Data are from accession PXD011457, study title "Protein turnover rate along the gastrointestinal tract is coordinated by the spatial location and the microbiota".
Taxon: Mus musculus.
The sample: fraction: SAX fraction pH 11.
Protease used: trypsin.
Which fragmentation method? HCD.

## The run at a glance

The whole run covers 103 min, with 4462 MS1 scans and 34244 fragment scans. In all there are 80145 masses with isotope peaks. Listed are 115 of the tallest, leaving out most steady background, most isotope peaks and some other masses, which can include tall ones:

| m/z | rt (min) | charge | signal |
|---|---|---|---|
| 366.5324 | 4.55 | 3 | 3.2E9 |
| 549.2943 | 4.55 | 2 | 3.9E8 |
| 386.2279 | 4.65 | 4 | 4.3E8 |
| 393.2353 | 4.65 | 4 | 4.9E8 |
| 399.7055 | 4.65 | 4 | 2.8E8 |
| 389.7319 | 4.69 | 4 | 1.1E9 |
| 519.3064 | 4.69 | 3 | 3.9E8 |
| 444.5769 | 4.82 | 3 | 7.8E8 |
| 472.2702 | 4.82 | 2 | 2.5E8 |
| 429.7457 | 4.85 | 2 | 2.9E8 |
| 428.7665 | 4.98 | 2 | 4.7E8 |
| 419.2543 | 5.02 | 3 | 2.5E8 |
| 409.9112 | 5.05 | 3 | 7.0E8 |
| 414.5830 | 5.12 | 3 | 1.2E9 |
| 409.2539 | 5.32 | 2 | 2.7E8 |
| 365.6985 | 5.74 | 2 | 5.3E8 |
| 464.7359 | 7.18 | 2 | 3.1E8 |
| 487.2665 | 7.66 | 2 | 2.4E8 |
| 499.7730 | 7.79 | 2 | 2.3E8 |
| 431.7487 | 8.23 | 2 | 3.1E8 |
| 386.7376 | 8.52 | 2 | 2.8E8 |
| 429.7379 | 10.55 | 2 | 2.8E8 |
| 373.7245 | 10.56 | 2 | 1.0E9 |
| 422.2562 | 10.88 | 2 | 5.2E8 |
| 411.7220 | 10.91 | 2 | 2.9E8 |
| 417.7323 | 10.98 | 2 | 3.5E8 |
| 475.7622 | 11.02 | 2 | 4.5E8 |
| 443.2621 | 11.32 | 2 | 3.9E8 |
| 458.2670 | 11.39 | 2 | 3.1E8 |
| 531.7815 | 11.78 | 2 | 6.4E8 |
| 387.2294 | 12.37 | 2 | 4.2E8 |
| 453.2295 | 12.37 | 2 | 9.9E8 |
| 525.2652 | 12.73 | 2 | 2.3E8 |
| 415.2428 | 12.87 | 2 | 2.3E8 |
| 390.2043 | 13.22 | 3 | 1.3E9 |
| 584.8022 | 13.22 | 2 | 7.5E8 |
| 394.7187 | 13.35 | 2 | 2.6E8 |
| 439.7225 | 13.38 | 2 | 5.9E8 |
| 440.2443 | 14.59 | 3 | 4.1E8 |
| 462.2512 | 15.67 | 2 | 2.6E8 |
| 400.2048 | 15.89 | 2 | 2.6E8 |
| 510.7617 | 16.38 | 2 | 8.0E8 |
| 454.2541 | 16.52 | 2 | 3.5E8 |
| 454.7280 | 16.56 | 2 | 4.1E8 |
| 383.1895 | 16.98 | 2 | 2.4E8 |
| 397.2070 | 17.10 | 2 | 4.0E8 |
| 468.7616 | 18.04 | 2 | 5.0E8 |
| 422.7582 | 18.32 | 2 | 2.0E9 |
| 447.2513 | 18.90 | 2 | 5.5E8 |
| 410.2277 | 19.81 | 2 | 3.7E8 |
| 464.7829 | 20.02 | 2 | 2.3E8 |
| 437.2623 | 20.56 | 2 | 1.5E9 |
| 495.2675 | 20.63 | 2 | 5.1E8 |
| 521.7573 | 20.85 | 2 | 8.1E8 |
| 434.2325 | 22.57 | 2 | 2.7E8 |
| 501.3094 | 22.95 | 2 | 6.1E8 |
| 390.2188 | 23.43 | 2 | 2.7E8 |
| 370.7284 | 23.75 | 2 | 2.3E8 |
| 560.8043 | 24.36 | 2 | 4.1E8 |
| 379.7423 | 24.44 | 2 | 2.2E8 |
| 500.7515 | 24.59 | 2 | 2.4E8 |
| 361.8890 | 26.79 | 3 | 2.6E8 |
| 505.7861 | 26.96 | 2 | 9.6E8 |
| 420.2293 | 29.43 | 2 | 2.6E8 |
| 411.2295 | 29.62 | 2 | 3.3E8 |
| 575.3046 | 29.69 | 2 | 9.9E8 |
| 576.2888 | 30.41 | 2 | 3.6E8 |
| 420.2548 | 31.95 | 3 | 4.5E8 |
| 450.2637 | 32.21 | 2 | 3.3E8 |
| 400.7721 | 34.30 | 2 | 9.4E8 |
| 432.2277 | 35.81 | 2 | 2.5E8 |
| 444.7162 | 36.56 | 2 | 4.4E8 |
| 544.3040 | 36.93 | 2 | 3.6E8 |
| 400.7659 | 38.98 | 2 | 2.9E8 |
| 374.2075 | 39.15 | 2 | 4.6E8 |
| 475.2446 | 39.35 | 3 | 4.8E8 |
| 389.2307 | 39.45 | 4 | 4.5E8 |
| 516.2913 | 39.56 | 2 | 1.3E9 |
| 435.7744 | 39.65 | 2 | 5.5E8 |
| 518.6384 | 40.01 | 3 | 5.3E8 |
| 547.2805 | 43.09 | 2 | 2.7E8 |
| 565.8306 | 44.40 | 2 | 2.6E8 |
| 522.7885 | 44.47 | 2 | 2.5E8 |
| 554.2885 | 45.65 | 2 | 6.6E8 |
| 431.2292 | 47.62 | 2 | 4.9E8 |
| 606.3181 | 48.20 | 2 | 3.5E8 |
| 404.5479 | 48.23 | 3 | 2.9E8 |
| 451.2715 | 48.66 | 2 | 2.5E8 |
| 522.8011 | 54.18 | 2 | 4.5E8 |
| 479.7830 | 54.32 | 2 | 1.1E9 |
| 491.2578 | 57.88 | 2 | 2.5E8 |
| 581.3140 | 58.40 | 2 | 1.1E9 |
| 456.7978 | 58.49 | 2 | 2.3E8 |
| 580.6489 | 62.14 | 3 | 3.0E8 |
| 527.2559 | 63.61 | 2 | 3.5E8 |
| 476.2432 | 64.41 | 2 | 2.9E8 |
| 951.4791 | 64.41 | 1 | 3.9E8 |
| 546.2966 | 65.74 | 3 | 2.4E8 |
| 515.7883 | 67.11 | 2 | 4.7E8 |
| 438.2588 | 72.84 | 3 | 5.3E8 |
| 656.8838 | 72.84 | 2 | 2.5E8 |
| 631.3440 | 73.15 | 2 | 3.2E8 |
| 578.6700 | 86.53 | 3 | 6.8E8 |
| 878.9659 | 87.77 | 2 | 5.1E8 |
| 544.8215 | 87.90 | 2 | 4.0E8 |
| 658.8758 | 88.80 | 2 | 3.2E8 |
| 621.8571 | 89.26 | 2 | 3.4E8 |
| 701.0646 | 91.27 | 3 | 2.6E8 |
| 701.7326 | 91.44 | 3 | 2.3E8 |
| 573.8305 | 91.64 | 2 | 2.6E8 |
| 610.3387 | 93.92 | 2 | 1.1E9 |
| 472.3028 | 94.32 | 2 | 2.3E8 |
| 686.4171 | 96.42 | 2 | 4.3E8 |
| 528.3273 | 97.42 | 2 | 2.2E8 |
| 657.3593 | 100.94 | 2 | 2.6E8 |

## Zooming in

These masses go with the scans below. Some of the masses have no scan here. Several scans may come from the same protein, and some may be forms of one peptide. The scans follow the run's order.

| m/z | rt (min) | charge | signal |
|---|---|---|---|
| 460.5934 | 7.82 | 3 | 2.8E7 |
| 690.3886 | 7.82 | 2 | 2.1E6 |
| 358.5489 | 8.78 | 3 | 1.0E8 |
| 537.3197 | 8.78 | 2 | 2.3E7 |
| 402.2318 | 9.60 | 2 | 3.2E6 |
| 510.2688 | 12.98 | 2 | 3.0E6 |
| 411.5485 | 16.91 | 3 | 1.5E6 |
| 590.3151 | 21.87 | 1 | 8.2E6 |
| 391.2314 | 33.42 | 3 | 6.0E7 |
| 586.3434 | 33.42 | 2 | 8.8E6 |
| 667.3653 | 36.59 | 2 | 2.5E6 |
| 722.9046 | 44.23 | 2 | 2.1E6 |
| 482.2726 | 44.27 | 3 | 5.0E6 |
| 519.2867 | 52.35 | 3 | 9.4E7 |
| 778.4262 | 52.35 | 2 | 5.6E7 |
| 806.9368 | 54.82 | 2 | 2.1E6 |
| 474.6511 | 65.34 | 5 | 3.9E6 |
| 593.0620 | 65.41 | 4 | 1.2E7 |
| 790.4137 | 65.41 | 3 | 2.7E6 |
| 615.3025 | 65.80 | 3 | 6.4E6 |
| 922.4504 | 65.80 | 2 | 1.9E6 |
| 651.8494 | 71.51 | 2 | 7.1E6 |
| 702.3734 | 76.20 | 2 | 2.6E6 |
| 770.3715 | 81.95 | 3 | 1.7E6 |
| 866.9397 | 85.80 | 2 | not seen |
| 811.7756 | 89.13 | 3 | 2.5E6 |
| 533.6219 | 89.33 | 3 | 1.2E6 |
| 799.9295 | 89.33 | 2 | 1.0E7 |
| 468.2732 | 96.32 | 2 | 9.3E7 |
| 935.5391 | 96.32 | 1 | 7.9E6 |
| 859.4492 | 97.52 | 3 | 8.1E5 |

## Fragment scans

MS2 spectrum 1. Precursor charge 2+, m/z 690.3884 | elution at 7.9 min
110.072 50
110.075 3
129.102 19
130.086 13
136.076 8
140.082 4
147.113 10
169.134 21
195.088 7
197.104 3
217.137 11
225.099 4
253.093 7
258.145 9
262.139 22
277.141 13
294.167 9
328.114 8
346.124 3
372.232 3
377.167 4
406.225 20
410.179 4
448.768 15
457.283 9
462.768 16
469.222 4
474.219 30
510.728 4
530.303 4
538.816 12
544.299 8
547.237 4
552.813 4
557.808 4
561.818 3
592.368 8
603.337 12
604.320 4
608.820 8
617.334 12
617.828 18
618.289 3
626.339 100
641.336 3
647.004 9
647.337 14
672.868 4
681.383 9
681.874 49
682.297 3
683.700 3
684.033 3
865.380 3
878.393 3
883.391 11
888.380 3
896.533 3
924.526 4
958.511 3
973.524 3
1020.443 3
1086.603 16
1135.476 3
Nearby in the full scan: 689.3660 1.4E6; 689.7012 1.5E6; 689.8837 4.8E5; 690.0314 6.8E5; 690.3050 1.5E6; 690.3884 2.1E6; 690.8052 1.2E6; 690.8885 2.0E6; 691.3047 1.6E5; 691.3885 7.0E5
Annotation: 147.11 = y1 | 973.52 = y8 | 1086.60 = y9 | 294.17 = b2 | 552.81 = b9²⁺ | 617.33 = b10²⁺ | 129.10 = y1-H2O | 130.09 = y1-NH3 | 258.15 = y2-H2O | 277.14 = b2-NH3 | 406.23 = b7-NH3²⁺ | 924.53 = b8-NH3 | 462.77 = b8-NH3²⁺ | 544.30 = b9-NH3²⁺ | 608.82 = b10-NH3²⁺ | 681.38 = precursor-H2O²⁺ | 681.87 = precursor-NH3²⁺ | 110.07 = H immonium | 136.08 = Y immonium
Match: HRLARHGLYEK (prob. 0.90)

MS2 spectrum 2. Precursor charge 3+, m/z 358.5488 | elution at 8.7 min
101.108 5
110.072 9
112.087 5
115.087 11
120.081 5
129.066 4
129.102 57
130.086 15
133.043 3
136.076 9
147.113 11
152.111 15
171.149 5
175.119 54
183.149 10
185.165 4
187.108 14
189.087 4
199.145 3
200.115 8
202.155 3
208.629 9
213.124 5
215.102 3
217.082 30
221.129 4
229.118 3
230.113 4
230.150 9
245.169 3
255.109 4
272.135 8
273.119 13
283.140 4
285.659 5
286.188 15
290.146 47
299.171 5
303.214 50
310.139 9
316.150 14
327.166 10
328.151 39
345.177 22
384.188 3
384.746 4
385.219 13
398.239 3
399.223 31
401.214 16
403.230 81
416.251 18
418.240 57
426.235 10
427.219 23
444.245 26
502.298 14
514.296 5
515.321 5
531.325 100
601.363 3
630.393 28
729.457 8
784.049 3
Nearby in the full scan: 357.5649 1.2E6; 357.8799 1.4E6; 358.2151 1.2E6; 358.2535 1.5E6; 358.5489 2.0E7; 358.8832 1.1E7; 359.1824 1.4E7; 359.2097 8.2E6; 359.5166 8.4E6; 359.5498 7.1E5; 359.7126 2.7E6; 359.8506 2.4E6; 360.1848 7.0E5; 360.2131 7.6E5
Annotation: 147.11 = y1 | 303.21 = y2 | 152.11 = y2²⁺ | 418.24 = y3 | 531.33 = y4 | 630.39 = y5 | 729.46 = y6 | 230.15 = b2 | 345.18 = b3 | 444.25 = b4 | 129.10 = y1-H2O | 130.09 = y1-NH3 | 286.19 = y2-NH3 | 401.21 = y3-NH3 | 514.30 = y4-NH3 | 213.12 = b2-NH3 | 327.17 = b3-H2O | 328.15 = b3-NH3 | 426.24 = b4-H2O | 427.22 = b4-NH3 | 101.11 = a1 | 202.16 = a2 | 416.25 = a4 | 171.15 = int. VV-CO | 187.11 = int. DV-CO | 189.09 = int. TD-CO | 199.15 = int. VV | 215.10 = int. DV | 217.08 = int. TD | 229.12 = int. ID | 272.14 = int. DR | 316.15 = int. TDV | 385.22 = int. IDR | 112.09 = R-NH3 immonium
Match: KTDVVIDRK (prob. 0.99)

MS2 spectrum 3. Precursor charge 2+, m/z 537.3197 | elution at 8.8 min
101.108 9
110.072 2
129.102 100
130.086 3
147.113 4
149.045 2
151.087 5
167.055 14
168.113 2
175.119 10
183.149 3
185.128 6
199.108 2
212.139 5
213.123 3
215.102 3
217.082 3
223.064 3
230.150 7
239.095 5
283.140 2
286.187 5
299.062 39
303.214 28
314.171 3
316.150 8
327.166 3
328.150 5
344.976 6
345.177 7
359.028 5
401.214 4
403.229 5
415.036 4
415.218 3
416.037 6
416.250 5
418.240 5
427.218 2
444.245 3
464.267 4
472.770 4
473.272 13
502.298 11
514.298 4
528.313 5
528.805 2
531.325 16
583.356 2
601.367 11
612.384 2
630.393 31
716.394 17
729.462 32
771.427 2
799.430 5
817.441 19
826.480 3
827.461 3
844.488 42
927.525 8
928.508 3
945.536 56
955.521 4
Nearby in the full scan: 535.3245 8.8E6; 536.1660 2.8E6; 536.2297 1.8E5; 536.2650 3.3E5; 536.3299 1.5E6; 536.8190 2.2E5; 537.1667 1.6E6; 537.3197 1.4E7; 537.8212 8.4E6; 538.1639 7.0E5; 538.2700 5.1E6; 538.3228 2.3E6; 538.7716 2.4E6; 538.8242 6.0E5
Same neutral mass as scan 2, at another charge and at about the same time. Recurring here: that scan's b3, b4, y1, y2, y3, y4, y5 and y6.
Annotation: 147.11 = y1 | 303.21 = y2 | 418.24 = y3 | 531.33 = y4 | 630.39 = y5 | 729.46 = y6 | 844.49 = y7 | 945.54 = y8 | 473.27 = y8²⁺ | 230.15 = b2 | 345.18 = b3 | 444.25 = b4 | 771.43 = b7 | 927.53 = b8 | 464.27 = b8²⁺ | 129.10 = y1-H2O | 130.09 = y1-NH3 | 286.19 = y2-NH3 | 401.21 = y3-NH3 | 514.30 = y4-NH3 | 612.38 = y5-H2O | 826.48 = y7-H2O | 827.46 = y7-NH3 | 928.51 = y8-NH3 | 212.14 = b2-H2O | 213.12 = b2-NH3 | 327.17 = b3-H2O | 328.15 = b3-NH3 | 427.22 = b4-NH3 | 101.11 = a1 | 416.25 = a4 | 528.31 = precursor-H2O²⁺ | 528.81 = precursor-NH3²⁺ | 215.10 = int. DV | 217.08 = int. TD | 314.17 = int. DVV | 316.15 = int. TDV | 415.22 = int. TDVV
Match: KTDVVIDRK (prob. 0.99)

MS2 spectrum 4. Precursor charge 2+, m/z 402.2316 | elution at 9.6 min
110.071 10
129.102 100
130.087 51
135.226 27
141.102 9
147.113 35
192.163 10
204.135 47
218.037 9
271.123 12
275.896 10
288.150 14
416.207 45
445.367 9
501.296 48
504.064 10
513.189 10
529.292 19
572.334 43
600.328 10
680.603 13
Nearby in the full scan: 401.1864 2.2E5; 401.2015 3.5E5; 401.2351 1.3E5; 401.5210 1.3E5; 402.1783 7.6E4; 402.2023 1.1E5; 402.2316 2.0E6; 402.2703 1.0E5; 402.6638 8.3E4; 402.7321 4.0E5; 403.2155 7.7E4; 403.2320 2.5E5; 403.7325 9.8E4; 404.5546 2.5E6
Annotation: 147.11 = y1 | 204.14 = y2 | 288.15 = b2 | 416.21 = b3 | 529.29 = b4 | 600.33 = b5 | 129.10 = y1-H2O | 130.09 = y1-NH3 | 271.12 = b2-NH3 | 501.30 = a4 | 572.33 = a5
Match: RMQIAGK (prob. 0.99)

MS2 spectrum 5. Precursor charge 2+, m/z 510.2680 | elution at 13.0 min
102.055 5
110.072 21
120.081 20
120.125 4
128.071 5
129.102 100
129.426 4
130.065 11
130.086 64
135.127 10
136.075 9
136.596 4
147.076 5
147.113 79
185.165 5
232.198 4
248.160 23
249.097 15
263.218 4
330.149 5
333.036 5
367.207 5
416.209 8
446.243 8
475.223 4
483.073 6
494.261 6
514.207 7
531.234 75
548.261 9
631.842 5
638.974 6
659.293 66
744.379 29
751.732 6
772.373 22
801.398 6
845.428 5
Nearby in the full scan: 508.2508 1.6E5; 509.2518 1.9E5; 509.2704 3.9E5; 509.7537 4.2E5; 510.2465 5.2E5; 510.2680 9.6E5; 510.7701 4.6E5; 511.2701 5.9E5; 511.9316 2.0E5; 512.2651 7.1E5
Annotation: 147.11 = y1 | 248.16 = y2 | 416.21 = b3 | 531.23 = b4 | 659.29 = b5 | 330.15 = b5²⁺ | 772.37 = b6 | 129.10 = y1-H2O | 130.09 = y1-NH3 | 514.21 = b4-NH3 | 744.38 = a6
Match: RC(+57.02)VDQLTK (prob. 0.98)

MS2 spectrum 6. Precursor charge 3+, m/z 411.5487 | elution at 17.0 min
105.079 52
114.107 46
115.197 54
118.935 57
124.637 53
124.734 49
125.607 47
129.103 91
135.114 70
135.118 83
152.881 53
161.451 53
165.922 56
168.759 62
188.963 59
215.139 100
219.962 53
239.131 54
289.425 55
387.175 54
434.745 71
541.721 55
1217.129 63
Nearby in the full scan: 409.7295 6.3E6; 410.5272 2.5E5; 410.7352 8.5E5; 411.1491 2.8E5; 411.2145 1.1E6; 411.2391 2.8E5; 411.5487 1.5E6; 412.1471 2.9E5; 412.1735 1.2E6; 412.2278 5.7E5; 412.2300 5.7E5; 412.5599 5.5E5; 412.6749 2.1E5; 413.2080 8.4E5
Annotation: no assignments
Match: no peptide assigned

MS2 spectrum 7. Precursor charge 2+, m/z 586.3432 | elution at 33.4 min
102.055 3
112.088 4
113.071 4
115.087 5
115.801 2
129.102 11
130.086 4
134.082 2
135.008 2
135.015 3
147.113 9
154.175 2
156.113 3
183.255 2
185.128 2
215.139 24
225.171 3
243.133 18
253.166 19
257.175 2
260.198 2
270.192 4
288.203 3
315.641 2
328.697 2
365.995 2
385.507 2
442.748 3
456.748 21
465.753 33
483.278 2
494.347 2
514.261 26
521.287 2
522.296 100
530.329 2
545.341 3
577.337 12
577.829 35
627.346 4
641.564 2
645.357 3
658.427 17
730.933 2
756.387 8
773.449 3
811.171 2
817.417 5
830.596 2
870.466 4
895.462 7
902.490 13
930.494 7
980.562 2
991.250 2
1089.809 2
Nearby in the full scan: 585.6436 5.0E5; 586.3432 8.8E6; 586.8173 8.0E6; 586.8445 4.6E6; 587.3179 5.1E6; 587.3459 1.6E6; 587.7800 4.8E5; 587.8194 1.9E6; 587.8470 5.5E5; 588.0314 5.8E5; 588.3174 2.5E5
Annotation: 147.11 = y1 | 260.20 = y2 | 545.34 = y4 | 658.43 = y5 | 773.45 = y6 | 902.49 = y7 | 270.19 = b2 | 514.26 = b4 | 627.35 = b5 | 756.39 = b6 | 456.75 = b7²⁺ | 129.10 = y1-H2O | 130.09 = y1-NH3 | 442.75 = y7-H2O²⁺ | 521.29 = y8-NH3²⁺ | 253.17 = b2-NH3 | 895.46 = b7-NH3 | 577.34 = precursor-H2O²⁺ | 577.83 = precursor-NH3²⁺ | 215.14 = int. LE-CO | 243.13 = int. LE | 102.06 = E immonium | 112.09 = R-NH3 immonium
Match: LREDLERLK (prob. 0.99)

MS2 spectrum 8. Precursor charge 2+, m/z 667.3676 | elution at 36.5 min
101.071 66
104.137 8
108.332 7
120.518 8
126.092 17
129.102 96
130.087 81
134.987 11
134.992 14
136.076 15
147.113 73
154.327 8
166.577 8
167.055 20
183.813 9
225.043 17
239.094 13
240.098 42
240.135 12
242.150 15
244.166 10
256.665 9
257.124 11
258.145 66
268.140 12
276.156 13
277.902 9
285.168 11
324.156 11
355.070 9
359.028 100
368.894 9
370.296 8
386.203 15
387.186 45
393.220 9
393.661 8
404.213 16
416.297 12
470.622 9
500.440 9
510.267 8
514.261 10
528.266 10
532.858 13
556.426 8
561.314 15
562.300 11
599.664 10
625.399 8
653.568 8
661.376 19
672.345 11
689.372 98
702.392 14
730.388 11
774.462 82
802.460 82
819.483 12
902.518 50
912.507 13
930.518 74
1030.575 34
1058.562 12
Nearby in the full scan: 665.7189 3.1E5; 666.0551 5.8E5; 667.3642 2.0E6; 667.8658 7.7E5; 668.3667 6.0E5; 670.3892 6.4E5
Annotation: 147.11 = y1 | 276.16 = y2 | 404.21 = y3 | 285.17 = b2 | 561.31 = b4 | 689.37 = b5 | 802.46 = b6 | 930.52 = b7 | 1058.56 = b8 | 129.10 = y1-H2O | 130.09 = y1-NH3 | 258.15 = y2-H2O | 386.20 = y3-H2O | 387.19 = y3-NH3 | 514.26 = y4-H2O | 268.14 = b2-NH3 | 672.35 = b5-NH3 | 393.22 = b6-NH3²⁺ | 912.51 = b7-H2O | 101.07 = a1 | 661.38 = a5 | 774.46 = a6 | 902.52 = a7 | 1030.58 = a8 | 242.15 = int. LQ | 257.12 = int. QQ | 136.08 = Y immonium
Match: QRYLQLQQEK (prob. 0.99)

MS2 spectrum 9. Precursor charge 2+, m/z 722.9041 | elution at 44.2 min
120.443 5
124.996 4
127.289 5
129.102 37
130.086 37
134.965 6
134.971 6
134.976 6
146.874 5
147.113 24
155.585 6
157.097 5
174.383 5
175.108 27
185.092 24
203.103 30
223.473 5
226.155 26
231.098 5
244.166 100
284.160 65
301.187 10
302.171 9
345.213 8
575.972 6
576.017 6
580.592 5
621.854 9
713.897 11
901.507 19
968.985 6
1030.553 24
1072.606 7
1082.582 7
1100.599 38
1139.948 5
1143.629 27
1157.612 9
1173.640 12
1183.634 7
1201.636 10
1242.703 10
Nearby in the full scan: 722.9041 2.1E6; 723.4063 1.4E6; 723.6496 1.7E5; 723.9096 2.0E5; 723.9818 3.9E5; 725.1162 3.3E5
Annotation: 147.11 = y1 | 244.17 = y2 | 345.21 = y3 | 901.51 = y8 | 1030.55 = y9 | 1143.63 = y10 | 1242.70 = y11 | 621.85 = y11²⁺ | 203.10 = b2 | 302.17 = b3 | 1100.60 = b10 | 1201.64 = b11 | 129.10 = y1-H2O | 130.09 = y1-NH3 | 226.16 = y2-H2O | 185.09 = b2-H2O | 284.16 = b3-H2O | 1082.58 = b10-H2O | 1183.63 = b11-H2O | 175.11 = a2 | 1072.61 = a10 | 1173.64 = a11 | 713.90 = precursor-H2O²⁺ | 231.10 = int. TE
Match: TTVIEGRITETPK (prob. 0.99)

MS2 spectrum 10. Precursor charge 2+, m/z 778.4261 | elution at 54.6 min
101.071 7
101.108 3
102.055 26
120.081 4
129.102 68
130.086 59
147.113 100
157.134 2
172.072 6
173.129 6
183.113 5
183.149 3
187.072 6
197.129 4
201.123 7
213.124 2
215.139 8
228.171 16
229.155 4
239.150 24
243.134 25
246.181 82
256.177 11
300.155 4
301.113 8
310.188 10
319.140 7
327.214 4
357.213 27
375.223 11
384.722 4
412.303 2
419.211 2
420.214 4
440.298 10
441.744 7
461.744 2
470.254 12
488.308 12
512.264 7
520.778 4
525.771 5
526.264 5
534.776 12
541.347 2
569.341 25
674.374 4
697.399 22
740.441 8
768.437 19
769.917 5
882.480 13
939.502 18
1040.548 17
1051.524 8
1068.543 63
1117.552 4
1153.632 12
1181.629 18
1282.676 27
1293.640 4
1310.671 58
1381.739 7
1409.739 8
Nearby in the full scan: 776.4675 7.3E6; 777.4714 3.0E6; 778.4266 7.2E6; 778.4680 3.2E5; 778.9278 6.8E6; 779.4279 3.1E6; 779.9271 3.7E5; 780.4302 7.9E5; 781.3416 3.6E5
Annotation: 147.11 = y1 | 246.18 = y2 | 375.22 = y3 | 488.31 = y4 | 674.37 = y6 | 256.18 = b2 | 327.21 = b3 | 440.30 = b4 | 569.34 = b5 | 697.40 = b6 | 768.44 = b7 | 384.72 = b7²⁺ | 882.48 = b8 | 441.74 = b8²⁺ | 939.50 = b9 | 470.25 = b9²⁺ | 1068.54 = b10 | 534.78 = b10²⁺ | 1181.63 = b11 | 1310.67 = b12 | 1409.74 = b13 | 129.10 = y1-H2O | 130.09 = y1-NH3 | 228.17 = y2-H2O | 229.16 = y2-NH3 | 357.21 = y3-H2O | 1282.68 = y12-H2O | 239.15 = b2-NH3 | 310.19 = b3-NH3 | 461.74 = b9-NH3²⁺ | 1051.52 = b10-NH3 | 525.77 = b10-H2O²⁺ | 526.26 = b10-NH3²⁺ | 1293.64 = b12-NH3 | 412.30 = a4 | 541.35 = a5 | 740.44 = a7 | 1040.55 = a10 | 1153.63 = a11 | 1381.74 = a13 | 769.92 = precursor-NH3²⁺ | 172.07 = int. NG | 187.07 = int. GE | 215.14 = int. LE-CO | 243.13 = int. LE | 300.16 = int. GEL | 301.11 = int. NGE | 101.07 = Q immonium | 101.11 = K immonium | 102.06 = E immonium
Match: VRALEQANGELEVK (prob. 0.99)

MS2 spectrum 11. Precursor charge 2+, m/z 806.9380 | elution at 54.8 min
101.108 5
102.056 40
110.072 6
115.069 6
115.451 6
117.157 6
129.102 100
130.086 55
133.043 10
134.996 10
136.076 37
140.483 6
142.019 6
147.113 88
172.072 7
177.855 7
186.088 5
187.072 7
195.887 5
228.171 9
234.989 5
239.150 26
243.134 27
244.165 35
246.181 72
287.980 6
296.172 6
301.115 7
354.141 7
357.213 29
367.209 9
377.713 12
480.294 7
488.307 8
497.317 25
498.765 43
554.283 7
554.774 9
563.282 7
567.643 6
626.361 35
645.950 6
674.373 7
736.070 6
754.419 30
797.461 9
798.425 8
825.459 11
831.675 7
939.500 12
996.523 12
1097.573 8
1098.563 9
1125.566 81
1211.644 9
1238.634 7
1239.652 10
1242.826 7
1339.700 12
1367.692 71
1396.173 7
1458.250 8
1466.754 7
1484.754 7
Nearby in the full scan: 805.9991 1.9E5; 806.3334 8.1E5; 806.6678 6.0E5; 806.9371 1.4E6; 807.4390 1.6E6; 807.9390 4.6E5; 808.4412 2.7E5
Annotation: 147.11 = y1 | 246.18 = y2 | 488.31 = y4 | 674.37 = y6 | 497.32 = b4 | 626.36 = b5 | 754.42 = b6 | 825.46 = b7 | 939.50 = b8 | 996.52 = b9 | 498.77 = b9²⁺ | 1125.57 = b10 | 563.28 = b10²⁺ | 1367.69 = b12 | 1466.75 = b13 | 130.09 = y1-NH3 | 228.17 = y2-H2O | 357.21 = y3-H2O | 296.17 = b2-NH3 | 367.21 = b3-NH3 | 480.29 = b4-NH3 | 554.28 = b10-H2O²⁺ | 554.77 = b10-NH3²⁺ | 129.10 = a1 | 797.46 = a7 | 1097.57 = a10 | 1339.70 = a12 | 798.43 = precursor-NH3²⁺ | 172.07 = int. NG | 186.09 = int. AN | 187.07 = int. GE | 243.13 = int. LE | 301.12 = int. NGE | 101.11 = K immonium | 102.06 = E immonium
Match: (+57.02)-VRALEQANGELEVK (prob. 0.30)

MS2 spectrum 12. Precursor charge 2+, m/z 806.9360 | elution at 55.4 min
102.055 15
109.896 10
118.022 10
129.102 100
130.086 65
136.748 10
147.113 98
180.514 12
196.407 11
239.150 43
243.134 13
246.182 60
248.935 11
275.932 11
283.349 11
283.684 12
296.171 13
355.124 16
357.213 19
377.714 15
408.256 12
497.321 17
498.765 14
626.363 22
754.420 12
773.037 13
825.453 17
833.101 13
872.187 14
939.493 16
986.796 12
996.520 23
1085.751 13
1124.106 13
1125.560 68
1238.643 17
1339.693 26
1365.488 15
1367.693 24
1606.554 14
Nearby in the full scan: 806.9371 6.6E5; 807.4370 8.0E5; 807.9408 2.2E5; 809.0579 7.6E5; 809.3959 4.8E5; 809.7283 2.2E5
Annotation: 147.11 = y1 | 246.18 = y2 | 497.32 = b4 | 626.36 = b5 | 754.42 = b6 | 825.45 = b7 | 939.49 = b8 | 996.52 = b9 | 498.77 = b9²⁺ | 1125.56 = b10 | 1238.64 = b11 | 1367.69 = b12 | 130.09 = y1-NH3 | 357.21 = y3-H2O | 296.17 = b2-NH3 | 129.10 = a1 | 1339.69 = a12 | 243.13 = int. LE | 102.06 = E immonium
Match: (+57.02)-VRALEQANGELEVK (prob. 0.35)

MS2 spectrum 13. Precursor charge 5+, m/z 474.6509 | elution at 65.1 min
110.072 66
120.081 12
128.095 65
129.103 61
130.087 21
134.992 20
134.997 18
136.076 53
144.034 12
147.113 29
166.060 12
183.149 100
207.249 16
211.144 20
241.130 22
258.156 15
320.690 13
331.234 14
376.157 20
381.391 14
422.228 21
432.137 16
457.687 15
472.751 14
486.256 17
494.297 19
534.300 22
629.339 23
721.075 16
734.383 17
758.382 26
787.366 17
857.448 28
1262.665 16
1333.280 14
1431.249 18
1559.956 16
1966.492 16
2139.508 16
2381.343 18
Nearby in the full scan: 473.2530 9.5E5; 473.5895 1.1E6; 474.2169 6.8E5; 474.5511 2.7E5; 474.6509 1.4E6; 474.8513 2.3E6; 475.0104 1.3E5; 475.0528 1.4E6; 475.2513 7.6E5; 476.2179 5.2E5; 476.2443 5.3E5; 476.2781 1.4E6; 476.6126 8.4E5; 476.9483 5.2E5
Annotation: 147.11 = y1 | 629.34 = y4 | 758.38 = y5 | 857.45 = y6 | 534.30 = y8²⁺ | 258.16 = b2 | 734.38 = b6 | 129.10 = y1-H2O | 130.09 = y1-NH3 | 241.13 = b2-NH3 | 110.07 = H immonium | 136.08 = Y immonium
Match: TRLEAYHTQTTPLVEYYRK (prob. 0.90)

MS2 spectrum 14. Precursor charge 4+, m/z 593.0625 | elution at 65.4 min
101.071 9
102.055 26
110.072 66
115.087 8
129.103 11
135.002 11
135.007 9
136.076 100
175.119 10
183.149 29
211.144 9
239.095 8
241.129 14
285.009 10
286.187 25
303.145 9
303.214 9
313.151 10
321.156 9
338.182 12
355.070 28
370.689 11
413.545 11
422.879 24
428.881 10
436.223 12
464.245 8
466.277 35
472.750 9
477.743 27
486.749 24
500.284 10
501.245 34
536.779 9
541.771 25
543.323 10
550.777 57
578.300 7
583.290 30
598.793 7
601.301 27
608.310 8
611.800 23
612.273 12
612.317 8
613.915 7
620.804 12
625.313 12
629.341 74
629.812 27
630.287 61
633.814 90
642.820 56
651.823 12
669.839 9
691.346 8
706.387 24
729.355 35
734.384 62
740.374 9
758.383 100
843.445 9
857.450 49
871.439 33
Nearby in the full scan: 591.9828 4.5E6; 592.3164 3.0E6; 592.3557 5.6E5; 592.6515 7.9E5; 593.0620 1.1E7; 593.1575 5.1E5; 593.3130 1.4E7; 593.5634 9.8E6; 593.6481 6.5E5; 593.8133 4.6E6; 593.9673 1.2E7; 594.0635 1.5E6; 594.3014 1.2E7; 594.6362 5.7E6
Same neutral mass as scan 13, in a different charge state and at about the same time. The peaks in common include that scan's b6, y4, y5 and y6.
Annotation: 303.21 = y2 | 466.28 = y3 | 629.34 = y4 | 758.38 = y5 | 857.45 = y6 | 500.28 = b4 | 734.38 = b6 | 871.44 = b7 | 436.22 = b7²⁺ | 486.75 = b8²⁺ | 550.78 = b9²⁺ | 601.30 = b10²⁺ | 651.82 = b11²⁺ | 129.10 = y1-H2O | 286.19 = y2-NH3 | 612.32 = y4-NH3 | 740.37 = y5-H2O | 370.69 = y5-H2O²⁺ | 241.13 = b2-NH3 | 477.74 = b8-H2O²⁺ | 541.77 = b9-H2O²⁺ | 642.82 = b11-H2O²⁺ | 691.35 = b12-H2O²⁺ | 706.39 = a6 | 843.45 = a7 | 183.15 = int. PL-CO | 211.14 = int. PL | 612.27 = int. EYYR | 101.07 = Q immonium | 102.06 = E immonium | 110.07 = H immonium | 136.08 = Y immonium
Match: TRLEAYHTQTTPLVEYYRK (prob. 0.99)

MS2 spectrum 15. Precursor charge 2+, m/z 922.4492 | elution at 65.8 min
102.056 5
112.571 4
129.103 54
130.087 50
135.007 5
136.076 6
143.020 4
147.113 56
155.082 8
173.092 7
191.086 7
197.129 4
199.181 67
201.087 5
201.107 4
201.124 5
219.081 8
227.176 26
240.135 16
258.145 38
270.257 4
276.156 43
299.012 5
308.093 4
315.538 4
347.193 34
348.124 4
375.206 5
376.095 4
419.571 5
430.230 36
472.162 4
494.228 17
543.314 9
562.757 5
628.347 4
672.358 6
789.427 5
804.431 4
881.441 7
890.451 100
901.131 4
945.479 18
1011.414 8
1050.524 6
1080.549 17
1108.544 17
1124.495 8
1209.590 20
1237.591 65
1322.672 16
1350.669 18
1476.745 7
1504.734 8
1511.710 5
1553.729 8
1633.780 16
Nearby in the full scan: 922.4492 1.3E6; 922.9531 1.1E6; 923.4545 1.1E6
Annotation: 147.11 = y1 | 276.16 = y2 | 347.19 = y3 | 494.23 = y4 | 227.18 = b2 | 945.48 = b8 | 1108.54 = b9 | 1237.59 = b10 | 1350.67 = b11 | 129.10 = y1-H2O | 130.09 = y1-NH3 | 258.15 = y2-H2O | 430.23 = y4-CH4SO | 543.31 = y5-CH4SO | 672.36 = y6-CH4SO | 1553.73 = y13-CH4SO | 199.18 = a2 | 1080.55 = a9 | 1209.59 = a10 | 1322.67 = a11 | 890.45 = precursor-CH4SO²⁺ | 173.09 = int. AE-CO | 191.09 = int. M(+15.99)A-CO | 201.09 = int. AE | 201.12 = int. LS | 219.08 = int. M(+15.99)A | 348.12 = int. SEM | 102.06 = E immonium | 136.08 = Y immonium
Match: ILSEMRSQYEIM(+15.99)AEK (prob. 0.99)

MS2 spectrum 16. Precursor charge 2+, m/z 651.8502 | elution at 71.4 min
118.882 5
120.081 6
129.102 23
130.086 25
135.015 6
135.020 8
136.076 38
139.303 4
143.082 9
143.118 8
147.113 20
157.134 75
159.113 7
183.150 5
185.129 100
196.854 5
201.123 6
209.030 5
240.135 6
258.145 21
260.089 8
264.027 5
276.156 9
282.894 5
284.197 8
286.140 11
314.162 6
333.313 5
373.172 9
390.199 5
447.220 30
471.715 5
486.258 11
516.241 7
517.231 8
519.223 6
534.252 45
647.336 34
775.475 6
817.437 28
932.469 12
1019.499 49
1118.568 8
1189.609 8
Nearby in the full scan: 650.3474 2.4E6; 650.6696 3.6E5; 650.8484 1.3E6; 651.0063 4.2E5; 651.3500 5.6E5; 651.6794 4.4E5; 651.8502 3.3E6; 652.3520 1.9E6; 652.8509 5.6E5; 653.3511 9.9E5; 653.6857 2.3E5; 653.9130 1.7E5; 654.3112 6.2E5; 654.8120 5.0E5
Annotation: 147.11 = y1 | 276.16 = y2 | 390.20 = y3 | 447.22 = y4 | 534.25 = y5 | 647.34 = y6 | 817.44 = y8 | 932.47 = y9 | 1019.50 = y10 | 1118.57 = y11 | 1189.61 = y12 | 185.13 = b2 | 284.20 = b3 | 486.26 = b5 | 129.10 = y1-H2O | 130.09 = y1-NH3 | 258.15 = y2-H2O | 373.17 = y3-NH3 | 516.24 = y5-H2O | 517.23 = y5-NH3 | 157.13 = a2 | 201.12 = int. LS | 260.09 = int. SDG | 286.14 = int. DGL
Match: LAVSDGLLSGNEK (prob. 0.99)

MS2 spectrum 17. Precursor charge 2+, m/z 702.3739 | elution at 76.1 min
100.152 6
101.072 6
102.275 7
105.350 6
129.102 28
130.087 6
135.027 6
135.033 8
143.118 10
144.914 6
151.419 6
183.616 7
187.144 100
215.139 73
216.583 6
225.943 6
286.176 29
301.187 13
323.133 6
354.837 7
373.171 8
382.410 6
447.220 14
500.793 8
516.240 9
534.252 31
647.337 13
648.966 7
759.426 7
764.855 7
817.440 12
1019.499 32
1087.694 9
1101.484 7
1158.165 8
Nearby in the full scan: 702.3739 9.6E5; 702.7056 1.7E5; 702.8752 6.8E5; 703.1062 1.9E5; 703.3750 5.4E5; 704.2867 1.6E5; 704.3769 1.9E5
Compared with scan 16, this peptide measures about 101.05 Da heavier. Shared peaks include that scan's y4, y5, y6, y8 and y10. Shifted by that mass: that scan's b2 to 286.18 (b3 here).
Annotation: 447.22 = y4 | 534.25 = y5 | 647.34 = y6 | 817.44 = y8 | 1019.50 = y10 | 215.14 = b2 | 286.18 = b3 | 129.10 = y1-H2O | 130.09 = y1-NH3 | 373.17 = y3-NH3 | 516.24 = y5-H2O | 187.14 = a2
Match: TLAVSDGLLSGNEK (prob. 0.99)

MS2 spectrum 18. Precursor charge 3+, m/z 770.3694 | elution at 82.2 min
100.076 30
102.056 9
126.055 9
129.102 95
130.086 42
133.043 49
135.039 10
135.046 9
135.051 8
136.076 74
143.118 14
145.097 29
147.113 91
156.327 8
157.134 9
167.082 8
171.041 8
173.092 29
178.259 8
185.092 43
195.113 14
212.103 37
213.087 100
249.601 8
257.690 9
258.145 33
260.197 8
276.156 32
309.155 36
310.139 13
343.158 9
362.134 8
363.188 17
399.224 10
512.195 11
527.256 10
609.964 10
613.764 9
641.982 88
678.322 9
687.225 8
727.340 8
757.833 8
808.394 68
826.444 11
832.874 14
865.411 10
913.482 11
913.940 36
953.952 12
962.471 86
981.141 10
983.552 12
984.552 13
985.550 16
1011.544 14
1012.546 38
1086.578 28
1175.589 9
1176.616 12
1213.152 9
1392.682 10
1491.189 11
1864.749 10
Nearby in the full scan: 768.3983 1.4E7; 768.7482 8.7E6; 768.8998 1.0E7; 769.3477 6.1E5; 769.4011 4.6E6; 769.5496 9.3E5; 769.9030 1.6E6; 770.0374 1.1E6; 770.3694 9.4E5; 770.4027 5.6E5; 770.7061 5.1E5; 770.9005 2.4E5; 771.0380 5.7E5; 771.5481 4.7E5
Annotation: 147.11 = y1 | 260.20 = y2 | 1086.58 = y8 | 808.39 = y13²⁺ | 865.41 = y14²⁺ | 913.94 = y15²⁺ | 962.47 = y16²⁺ | 173.09 = b2 | 129.10 = y1-H2O | 130.09 = y1-NH3 | 953.95 = y16-NH3²⁺ | 145.10 = a2 | 309.16 = int. PPN | 310.14 = int. PDP | 133.04 = C(cam) immonium
Match: ATPDPPNPSGQC(+57.02)PIC(+57.02)RWNLK as its M+1 isotope (prob. 0.90)

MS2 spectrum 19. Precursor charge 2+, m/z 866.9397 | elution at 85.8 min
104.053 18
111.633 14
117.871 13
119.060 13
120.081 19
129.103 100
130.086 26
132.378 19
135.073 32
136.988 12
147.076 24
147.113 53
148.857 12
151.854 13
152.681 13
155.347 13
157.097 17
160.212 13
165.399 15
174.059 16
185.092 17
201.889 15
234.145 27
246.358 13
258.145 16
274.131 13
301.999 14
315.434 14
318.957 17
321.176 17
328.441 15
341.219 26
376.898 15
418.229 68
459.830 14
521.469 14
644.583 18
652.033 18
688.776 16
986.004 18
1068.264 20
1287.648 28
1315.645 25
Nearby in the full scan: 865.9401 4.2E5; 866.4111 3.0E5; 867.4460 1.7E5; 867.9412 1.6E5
Annotation: 147.11 = y1 | 234.15 = y2 | 321.18 = y3 | 418.23 = y4 | 174.06 = b1 | 1315.65 = b12 | 129.10 = y1-H2O | 130.09 = y1-NH3 | 1287.65 = a12 | 104.05 = M immonium
Match: (+42.01)-MMPSRTNLATGLPSSK (prob. 0.90)

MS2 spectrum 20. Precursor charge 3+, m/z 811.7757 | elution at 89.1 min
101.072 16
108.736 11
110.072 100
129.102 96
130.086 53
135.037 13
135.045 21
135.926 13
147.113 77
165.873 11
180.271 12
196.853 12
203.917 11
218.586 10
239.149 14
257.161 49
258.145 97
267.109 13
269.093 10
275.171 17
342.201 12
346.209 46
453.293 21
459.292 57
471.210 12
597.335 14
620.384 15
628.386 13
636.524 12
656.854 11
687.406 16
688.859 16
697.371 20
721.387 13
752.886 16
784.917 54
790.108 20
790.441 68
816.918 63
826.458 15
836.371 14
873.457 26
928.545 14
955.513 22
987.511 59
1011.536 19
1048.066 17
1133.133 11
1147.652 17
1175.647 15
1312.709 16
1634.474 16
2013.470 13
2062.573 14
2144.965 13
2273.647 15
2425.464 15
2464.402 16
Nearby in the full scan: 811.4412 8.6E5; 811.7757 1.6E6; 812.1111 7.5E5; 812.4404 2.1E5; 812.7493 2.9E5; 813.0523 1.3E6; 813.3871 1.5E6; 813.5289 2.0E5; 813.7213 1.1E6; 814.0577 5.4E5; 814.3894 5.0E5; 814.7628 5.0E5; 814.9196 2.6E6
Annotation: 147.11 = y1 | 275.17 = y2 | 346.21 = y3 | 459.29 = y4 | 687.41 = y6 | 928.55 = y8 | 597.34 = y10²⁺ | 826.46 = b8 | 1011.54 = b11 | 688.86 = b14²⁺ | 752.89 = b15²⁺ | 816.92 = b16²⁺ | 873.46 = b17²⁺ | 987.51 = b19²⁺ | 129.10 = y1-H2O | 130.09 = y1-NH3 | 257.16 = y2-H2O | 258.15 = y2-NH3 | 1175.65 = y10-H2O | 620.38 = b6-CH4SO | 1312.71 = b14-CH4SO | 790.11 = precursor-CH4SO³⁺ | 267.11 = int. EH | 342.20 = int. LLD | 101.07 = Q immonium | 110.07 = H immonium | 790.44 = precursor-CH4SO³⁺ isotope
Match: APRM(+15.99)VLAAAGGVEHQQLLDLAQK as its M+1 isotope (prob. 0.98)

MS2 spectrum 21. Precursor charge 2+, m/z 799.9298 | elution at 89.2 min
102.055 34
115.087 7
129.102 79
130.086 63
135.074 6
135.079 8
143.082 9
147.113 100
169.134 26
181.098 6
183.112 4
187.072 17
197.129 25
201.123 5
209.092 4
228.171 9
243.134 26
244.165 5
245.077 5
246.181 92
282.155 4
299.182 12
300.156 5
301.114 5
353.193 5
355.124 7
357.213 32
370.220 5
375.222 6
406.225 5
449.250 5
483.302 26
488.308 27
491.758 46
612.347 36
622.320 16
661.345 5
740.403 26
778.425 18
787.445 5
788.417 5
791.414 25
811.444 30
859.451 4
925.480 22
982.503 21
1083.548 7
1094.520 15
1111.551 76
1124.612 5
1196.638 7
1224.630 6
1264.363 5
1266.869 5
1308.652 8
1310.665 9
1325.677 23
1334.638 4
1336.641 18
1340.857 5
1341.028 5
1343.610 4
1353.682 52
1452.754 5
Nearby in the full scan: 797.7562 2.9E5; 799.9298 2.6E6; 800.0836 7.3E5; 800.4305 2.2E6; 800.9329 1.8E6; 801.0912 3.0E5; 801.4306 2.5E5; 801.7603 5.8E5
Relative to scan 10, the neutral mass is about 43.01 Da heavier. The peaks in common include that scan's y1, y2, y3 and y4. Shifted by that mass: that scan's b2 to 299.18, b3 to 370.22, b4 to 483.30, b5 to 612.35, b6 to 740.40.
Annotation: 147.11 = y1 | 246.18 = y2 | 375.22 = y3 | 488.31 = y4 | 788.42 = y7 | 859.45 = y8 | 143.08 = b1 | 299.18 = b2 | 370.22 = b3 | 483.30 = b4 | 612.35 = b5 | 740.40 = b6 | 811.44 = b7 | 406.23 = b7²⁺ | 925.48 = b8 | 982.50 = b9 | 491.76 = b9²⁺ | 1111.55 = b10 | 1224.63 = b11 | 1353.68 = b12 | 1452.75 = b13 | 129.10 = y1-H2O | 130.09 = y1-NH3 | 228.17 = y2-H2O | 357.21 = y3-H2O | 282.16 = b2-NH3 | 353.19 = b3-NH3 | 1094.52 = b10-NH3 | 1336.64 = b12-NH3 | 115.09 = a1 | 1083.55 = a10 | 1196.64 = a11 | 1325.68 = a12 | 791.41 = precursor-NH3²⁺ | 187.07 = int. GE | 243.13 = int. LE | 300.16 = int. GEL | 301.11 = int. NGE | 102.06 = E immonium
Match: (+43.01)-VRALEQANGELEVK (prob. 0.85)

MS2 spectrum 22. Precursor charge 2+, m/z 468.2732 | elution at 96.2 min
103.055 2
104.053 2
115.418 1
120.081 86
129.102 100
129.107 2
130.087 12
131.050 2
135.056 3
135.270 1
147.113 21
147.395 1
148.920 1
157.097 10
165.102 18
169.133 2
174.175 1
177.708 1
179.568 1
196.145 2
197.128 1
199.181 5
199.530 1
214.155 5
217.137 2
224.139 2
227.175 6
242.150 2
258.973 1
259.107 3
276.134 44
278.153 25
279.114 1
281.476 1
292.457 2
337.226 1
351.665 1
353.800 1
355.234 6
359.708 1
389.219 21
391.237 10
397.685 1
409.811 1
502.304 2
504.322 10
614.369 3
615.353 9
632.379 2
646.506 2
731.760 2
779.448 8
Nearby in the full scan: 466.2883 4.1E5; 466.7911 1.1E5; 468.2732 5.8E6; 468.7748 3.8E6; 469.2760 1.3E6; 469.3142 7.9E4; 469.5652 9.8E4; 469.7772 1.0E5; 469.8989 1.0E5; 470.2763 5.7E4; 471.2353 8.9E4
Annotation: 147.11 = y1 | 278.15 = y2 | 391.24 = y3 | 504.32 = y4 | 632.38 = y5 | 779.45 = y6 | 157.10 = b2 | 130.09 = y1-NH3 | 615.35 = y5-NH3 | 129.10 = a2 | 199.18 = int. IL-CO | 214.16 = int. QI-CO | 227.18 = int. IL | 242.15 = int. QI | 276.13 = int. FQ | 355.23 = int. QIL | 389.22 = int. FQI | 502.30 = int. FQIL | 104.05 = M immonium | 120.08 = F immonium
Match: GVFQILMK (prob. 0.99)

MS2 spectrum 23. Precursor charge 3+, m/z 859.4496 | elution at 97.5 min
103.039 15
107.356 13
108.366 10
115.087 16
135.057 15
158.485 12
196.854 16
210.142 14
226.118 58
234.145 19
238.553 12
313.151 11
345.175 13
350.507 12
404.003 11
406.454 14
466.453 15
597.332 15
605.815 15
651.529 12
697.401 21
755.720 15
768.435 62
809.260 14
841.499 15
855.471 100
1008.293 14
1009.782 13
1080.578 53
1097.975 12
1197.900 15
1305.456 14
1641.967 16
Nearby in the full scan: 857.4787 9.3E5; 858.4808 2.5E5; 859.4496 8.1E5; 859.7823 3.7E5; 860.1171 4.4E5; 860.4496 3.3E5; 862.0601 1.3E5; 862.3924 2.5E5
Annotation: 234.15 = y2 | 697.40 = b6 | 768.44 = b7 | 855.47 = b8 | 1080.58 = b10 | 597.33 = b11²⁺ | 345.18 = y3-NH3 | 226.12 = int. PQ | 313.15 = int. SPQ
Match: NRLEALASPQIVASFTSQSVDQSK (prob. 0.90)

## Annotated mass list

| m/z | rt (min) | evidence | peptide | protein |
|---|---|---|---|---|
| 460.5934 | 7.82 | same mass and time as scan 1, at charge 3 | HRLARHGLYEK | Rps24 |
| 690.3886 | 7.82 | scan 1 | HRLARHGLYEK | Rps24 |
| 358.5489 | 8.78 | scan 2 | KTDVVIDRK | Nmes1 |
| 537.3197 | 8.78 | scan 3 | KTDVVIDRK | Nmes1 |
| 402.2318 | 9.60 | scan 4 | RMQIAGK | Xpnpep3 |
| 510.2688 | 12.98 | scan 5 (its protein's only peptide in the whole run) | RC(+57.02)VDQLTK | Fchsd2 (rests on one peptide) |
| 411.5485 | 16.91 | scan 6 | unknown | - |
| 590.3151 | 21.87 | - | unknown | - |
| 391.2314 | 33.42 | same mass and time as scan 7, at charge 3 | LREDLERLK | Rps18 |
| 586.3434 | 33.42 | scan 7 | LREDLERLK | Rps18 |
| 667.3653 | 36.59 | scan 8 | QRYLQLQQEK | Golim4 |
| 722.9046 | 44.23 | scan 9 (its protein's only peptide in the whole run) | TTVIEGRITETPK | Mrps18a (rests on one peptide) |
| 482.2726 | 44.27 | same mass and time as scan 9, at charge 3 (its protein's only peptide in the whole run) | TTVIEGRITETPK | Mrps18a (rests on one peptide) |
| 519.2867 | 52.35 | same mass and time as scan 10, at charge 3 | VRALEQANGELEVK | Krt19 (or a close relative) |
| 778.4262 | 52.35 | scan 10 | VRALEQANGELEVK | Krt19 (or a close relative) |
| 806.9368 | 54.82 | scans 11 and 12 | (+57.02)-VRALEQANGELEVK (only a guess) | Krt19 (or a close relative), if the peptide is right |
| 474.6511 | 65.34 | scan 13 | TRLEAYHTQTTPLVEYYRK | Ak2 |
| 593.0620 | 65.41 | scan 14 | TRLEAYHTQTTPLVEYYRK | Ak2 |
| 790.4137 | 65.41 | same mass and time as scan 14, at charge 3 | TRLEAYHTQTTPLVEYYRK | Ak2 |
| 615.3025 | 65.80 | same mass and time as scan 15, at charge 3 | ILSEMRSQYEIM(+15.99)AEK | Krt19 (or a close relative) |
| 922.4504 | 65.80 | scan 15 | ILSEMRSQYEIM(+15.99)AEK | Krt19 (or a close relative) |
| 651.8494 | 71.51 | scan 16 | LAVSDGLLSGNEK | Krt19 (or a close relative) |
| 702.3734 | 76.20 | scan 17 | TLAVSDGLLSGNEK | Krt19 (or a close relative) |
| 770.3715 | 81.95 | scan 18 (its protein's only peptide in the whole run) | ATPDPPNPSGQC(+57.02)PIC(+57.02)RWNLK as its M+1 isotope | Mrps18a (rests on one peptide) |
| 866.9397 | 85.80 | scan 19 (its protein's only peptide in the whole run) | (+42.01)-MMPSRTNLATGLPSSK | Tmem230 (rests on one peptide) |
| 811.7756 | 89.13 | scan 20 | APRM(+15.99)VLAAAGGVEHQQLLDLAQK as its M+1 isotope | Uqcrc1 |
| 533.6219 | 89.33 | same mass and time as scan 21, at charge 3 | (+43.01)-VRALEQANGELEVK | Krt19 (or a close relative) |
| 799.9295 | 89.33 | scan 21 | (+43.01)-VRALEQANGELEVK | Krt19 (or a close relative) |
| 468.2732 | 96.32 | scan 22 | GVFQILMK | Nmes1 |
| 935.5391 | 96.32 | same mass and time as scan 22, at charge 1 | GVFQILMK | Nmes1 |
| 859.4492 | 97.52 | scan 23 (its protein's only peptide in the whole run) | NRLEALASPQIVASFTSQSVDQSK | a variant or close relative of Cog7 (rests on one peptide) |

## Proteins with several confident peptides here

- Scans 2, 3 and 22: 2 peptides of Normal mucosa of esophagus-specific gene 1 protein (Nmes1, Q810Q5). These scans cover residues 2-9 and 37-45 of its 83 residues.
- Scans 9 and 18: 2 peptides of Large ribosomal subunit protein mL66 (Mrps18a, Q99N85). These scans cover residues 46-78 of its 196 residues.
- Scans 10, 15, 16, 17 and 21: 4 peptides of Keratin, type I cytoskeletal 19 (Krt19, P19001). These scans cover residues 71-84, 101-114 and 251-265 of its 403 residues. Scans 11 and 12 may belong here too.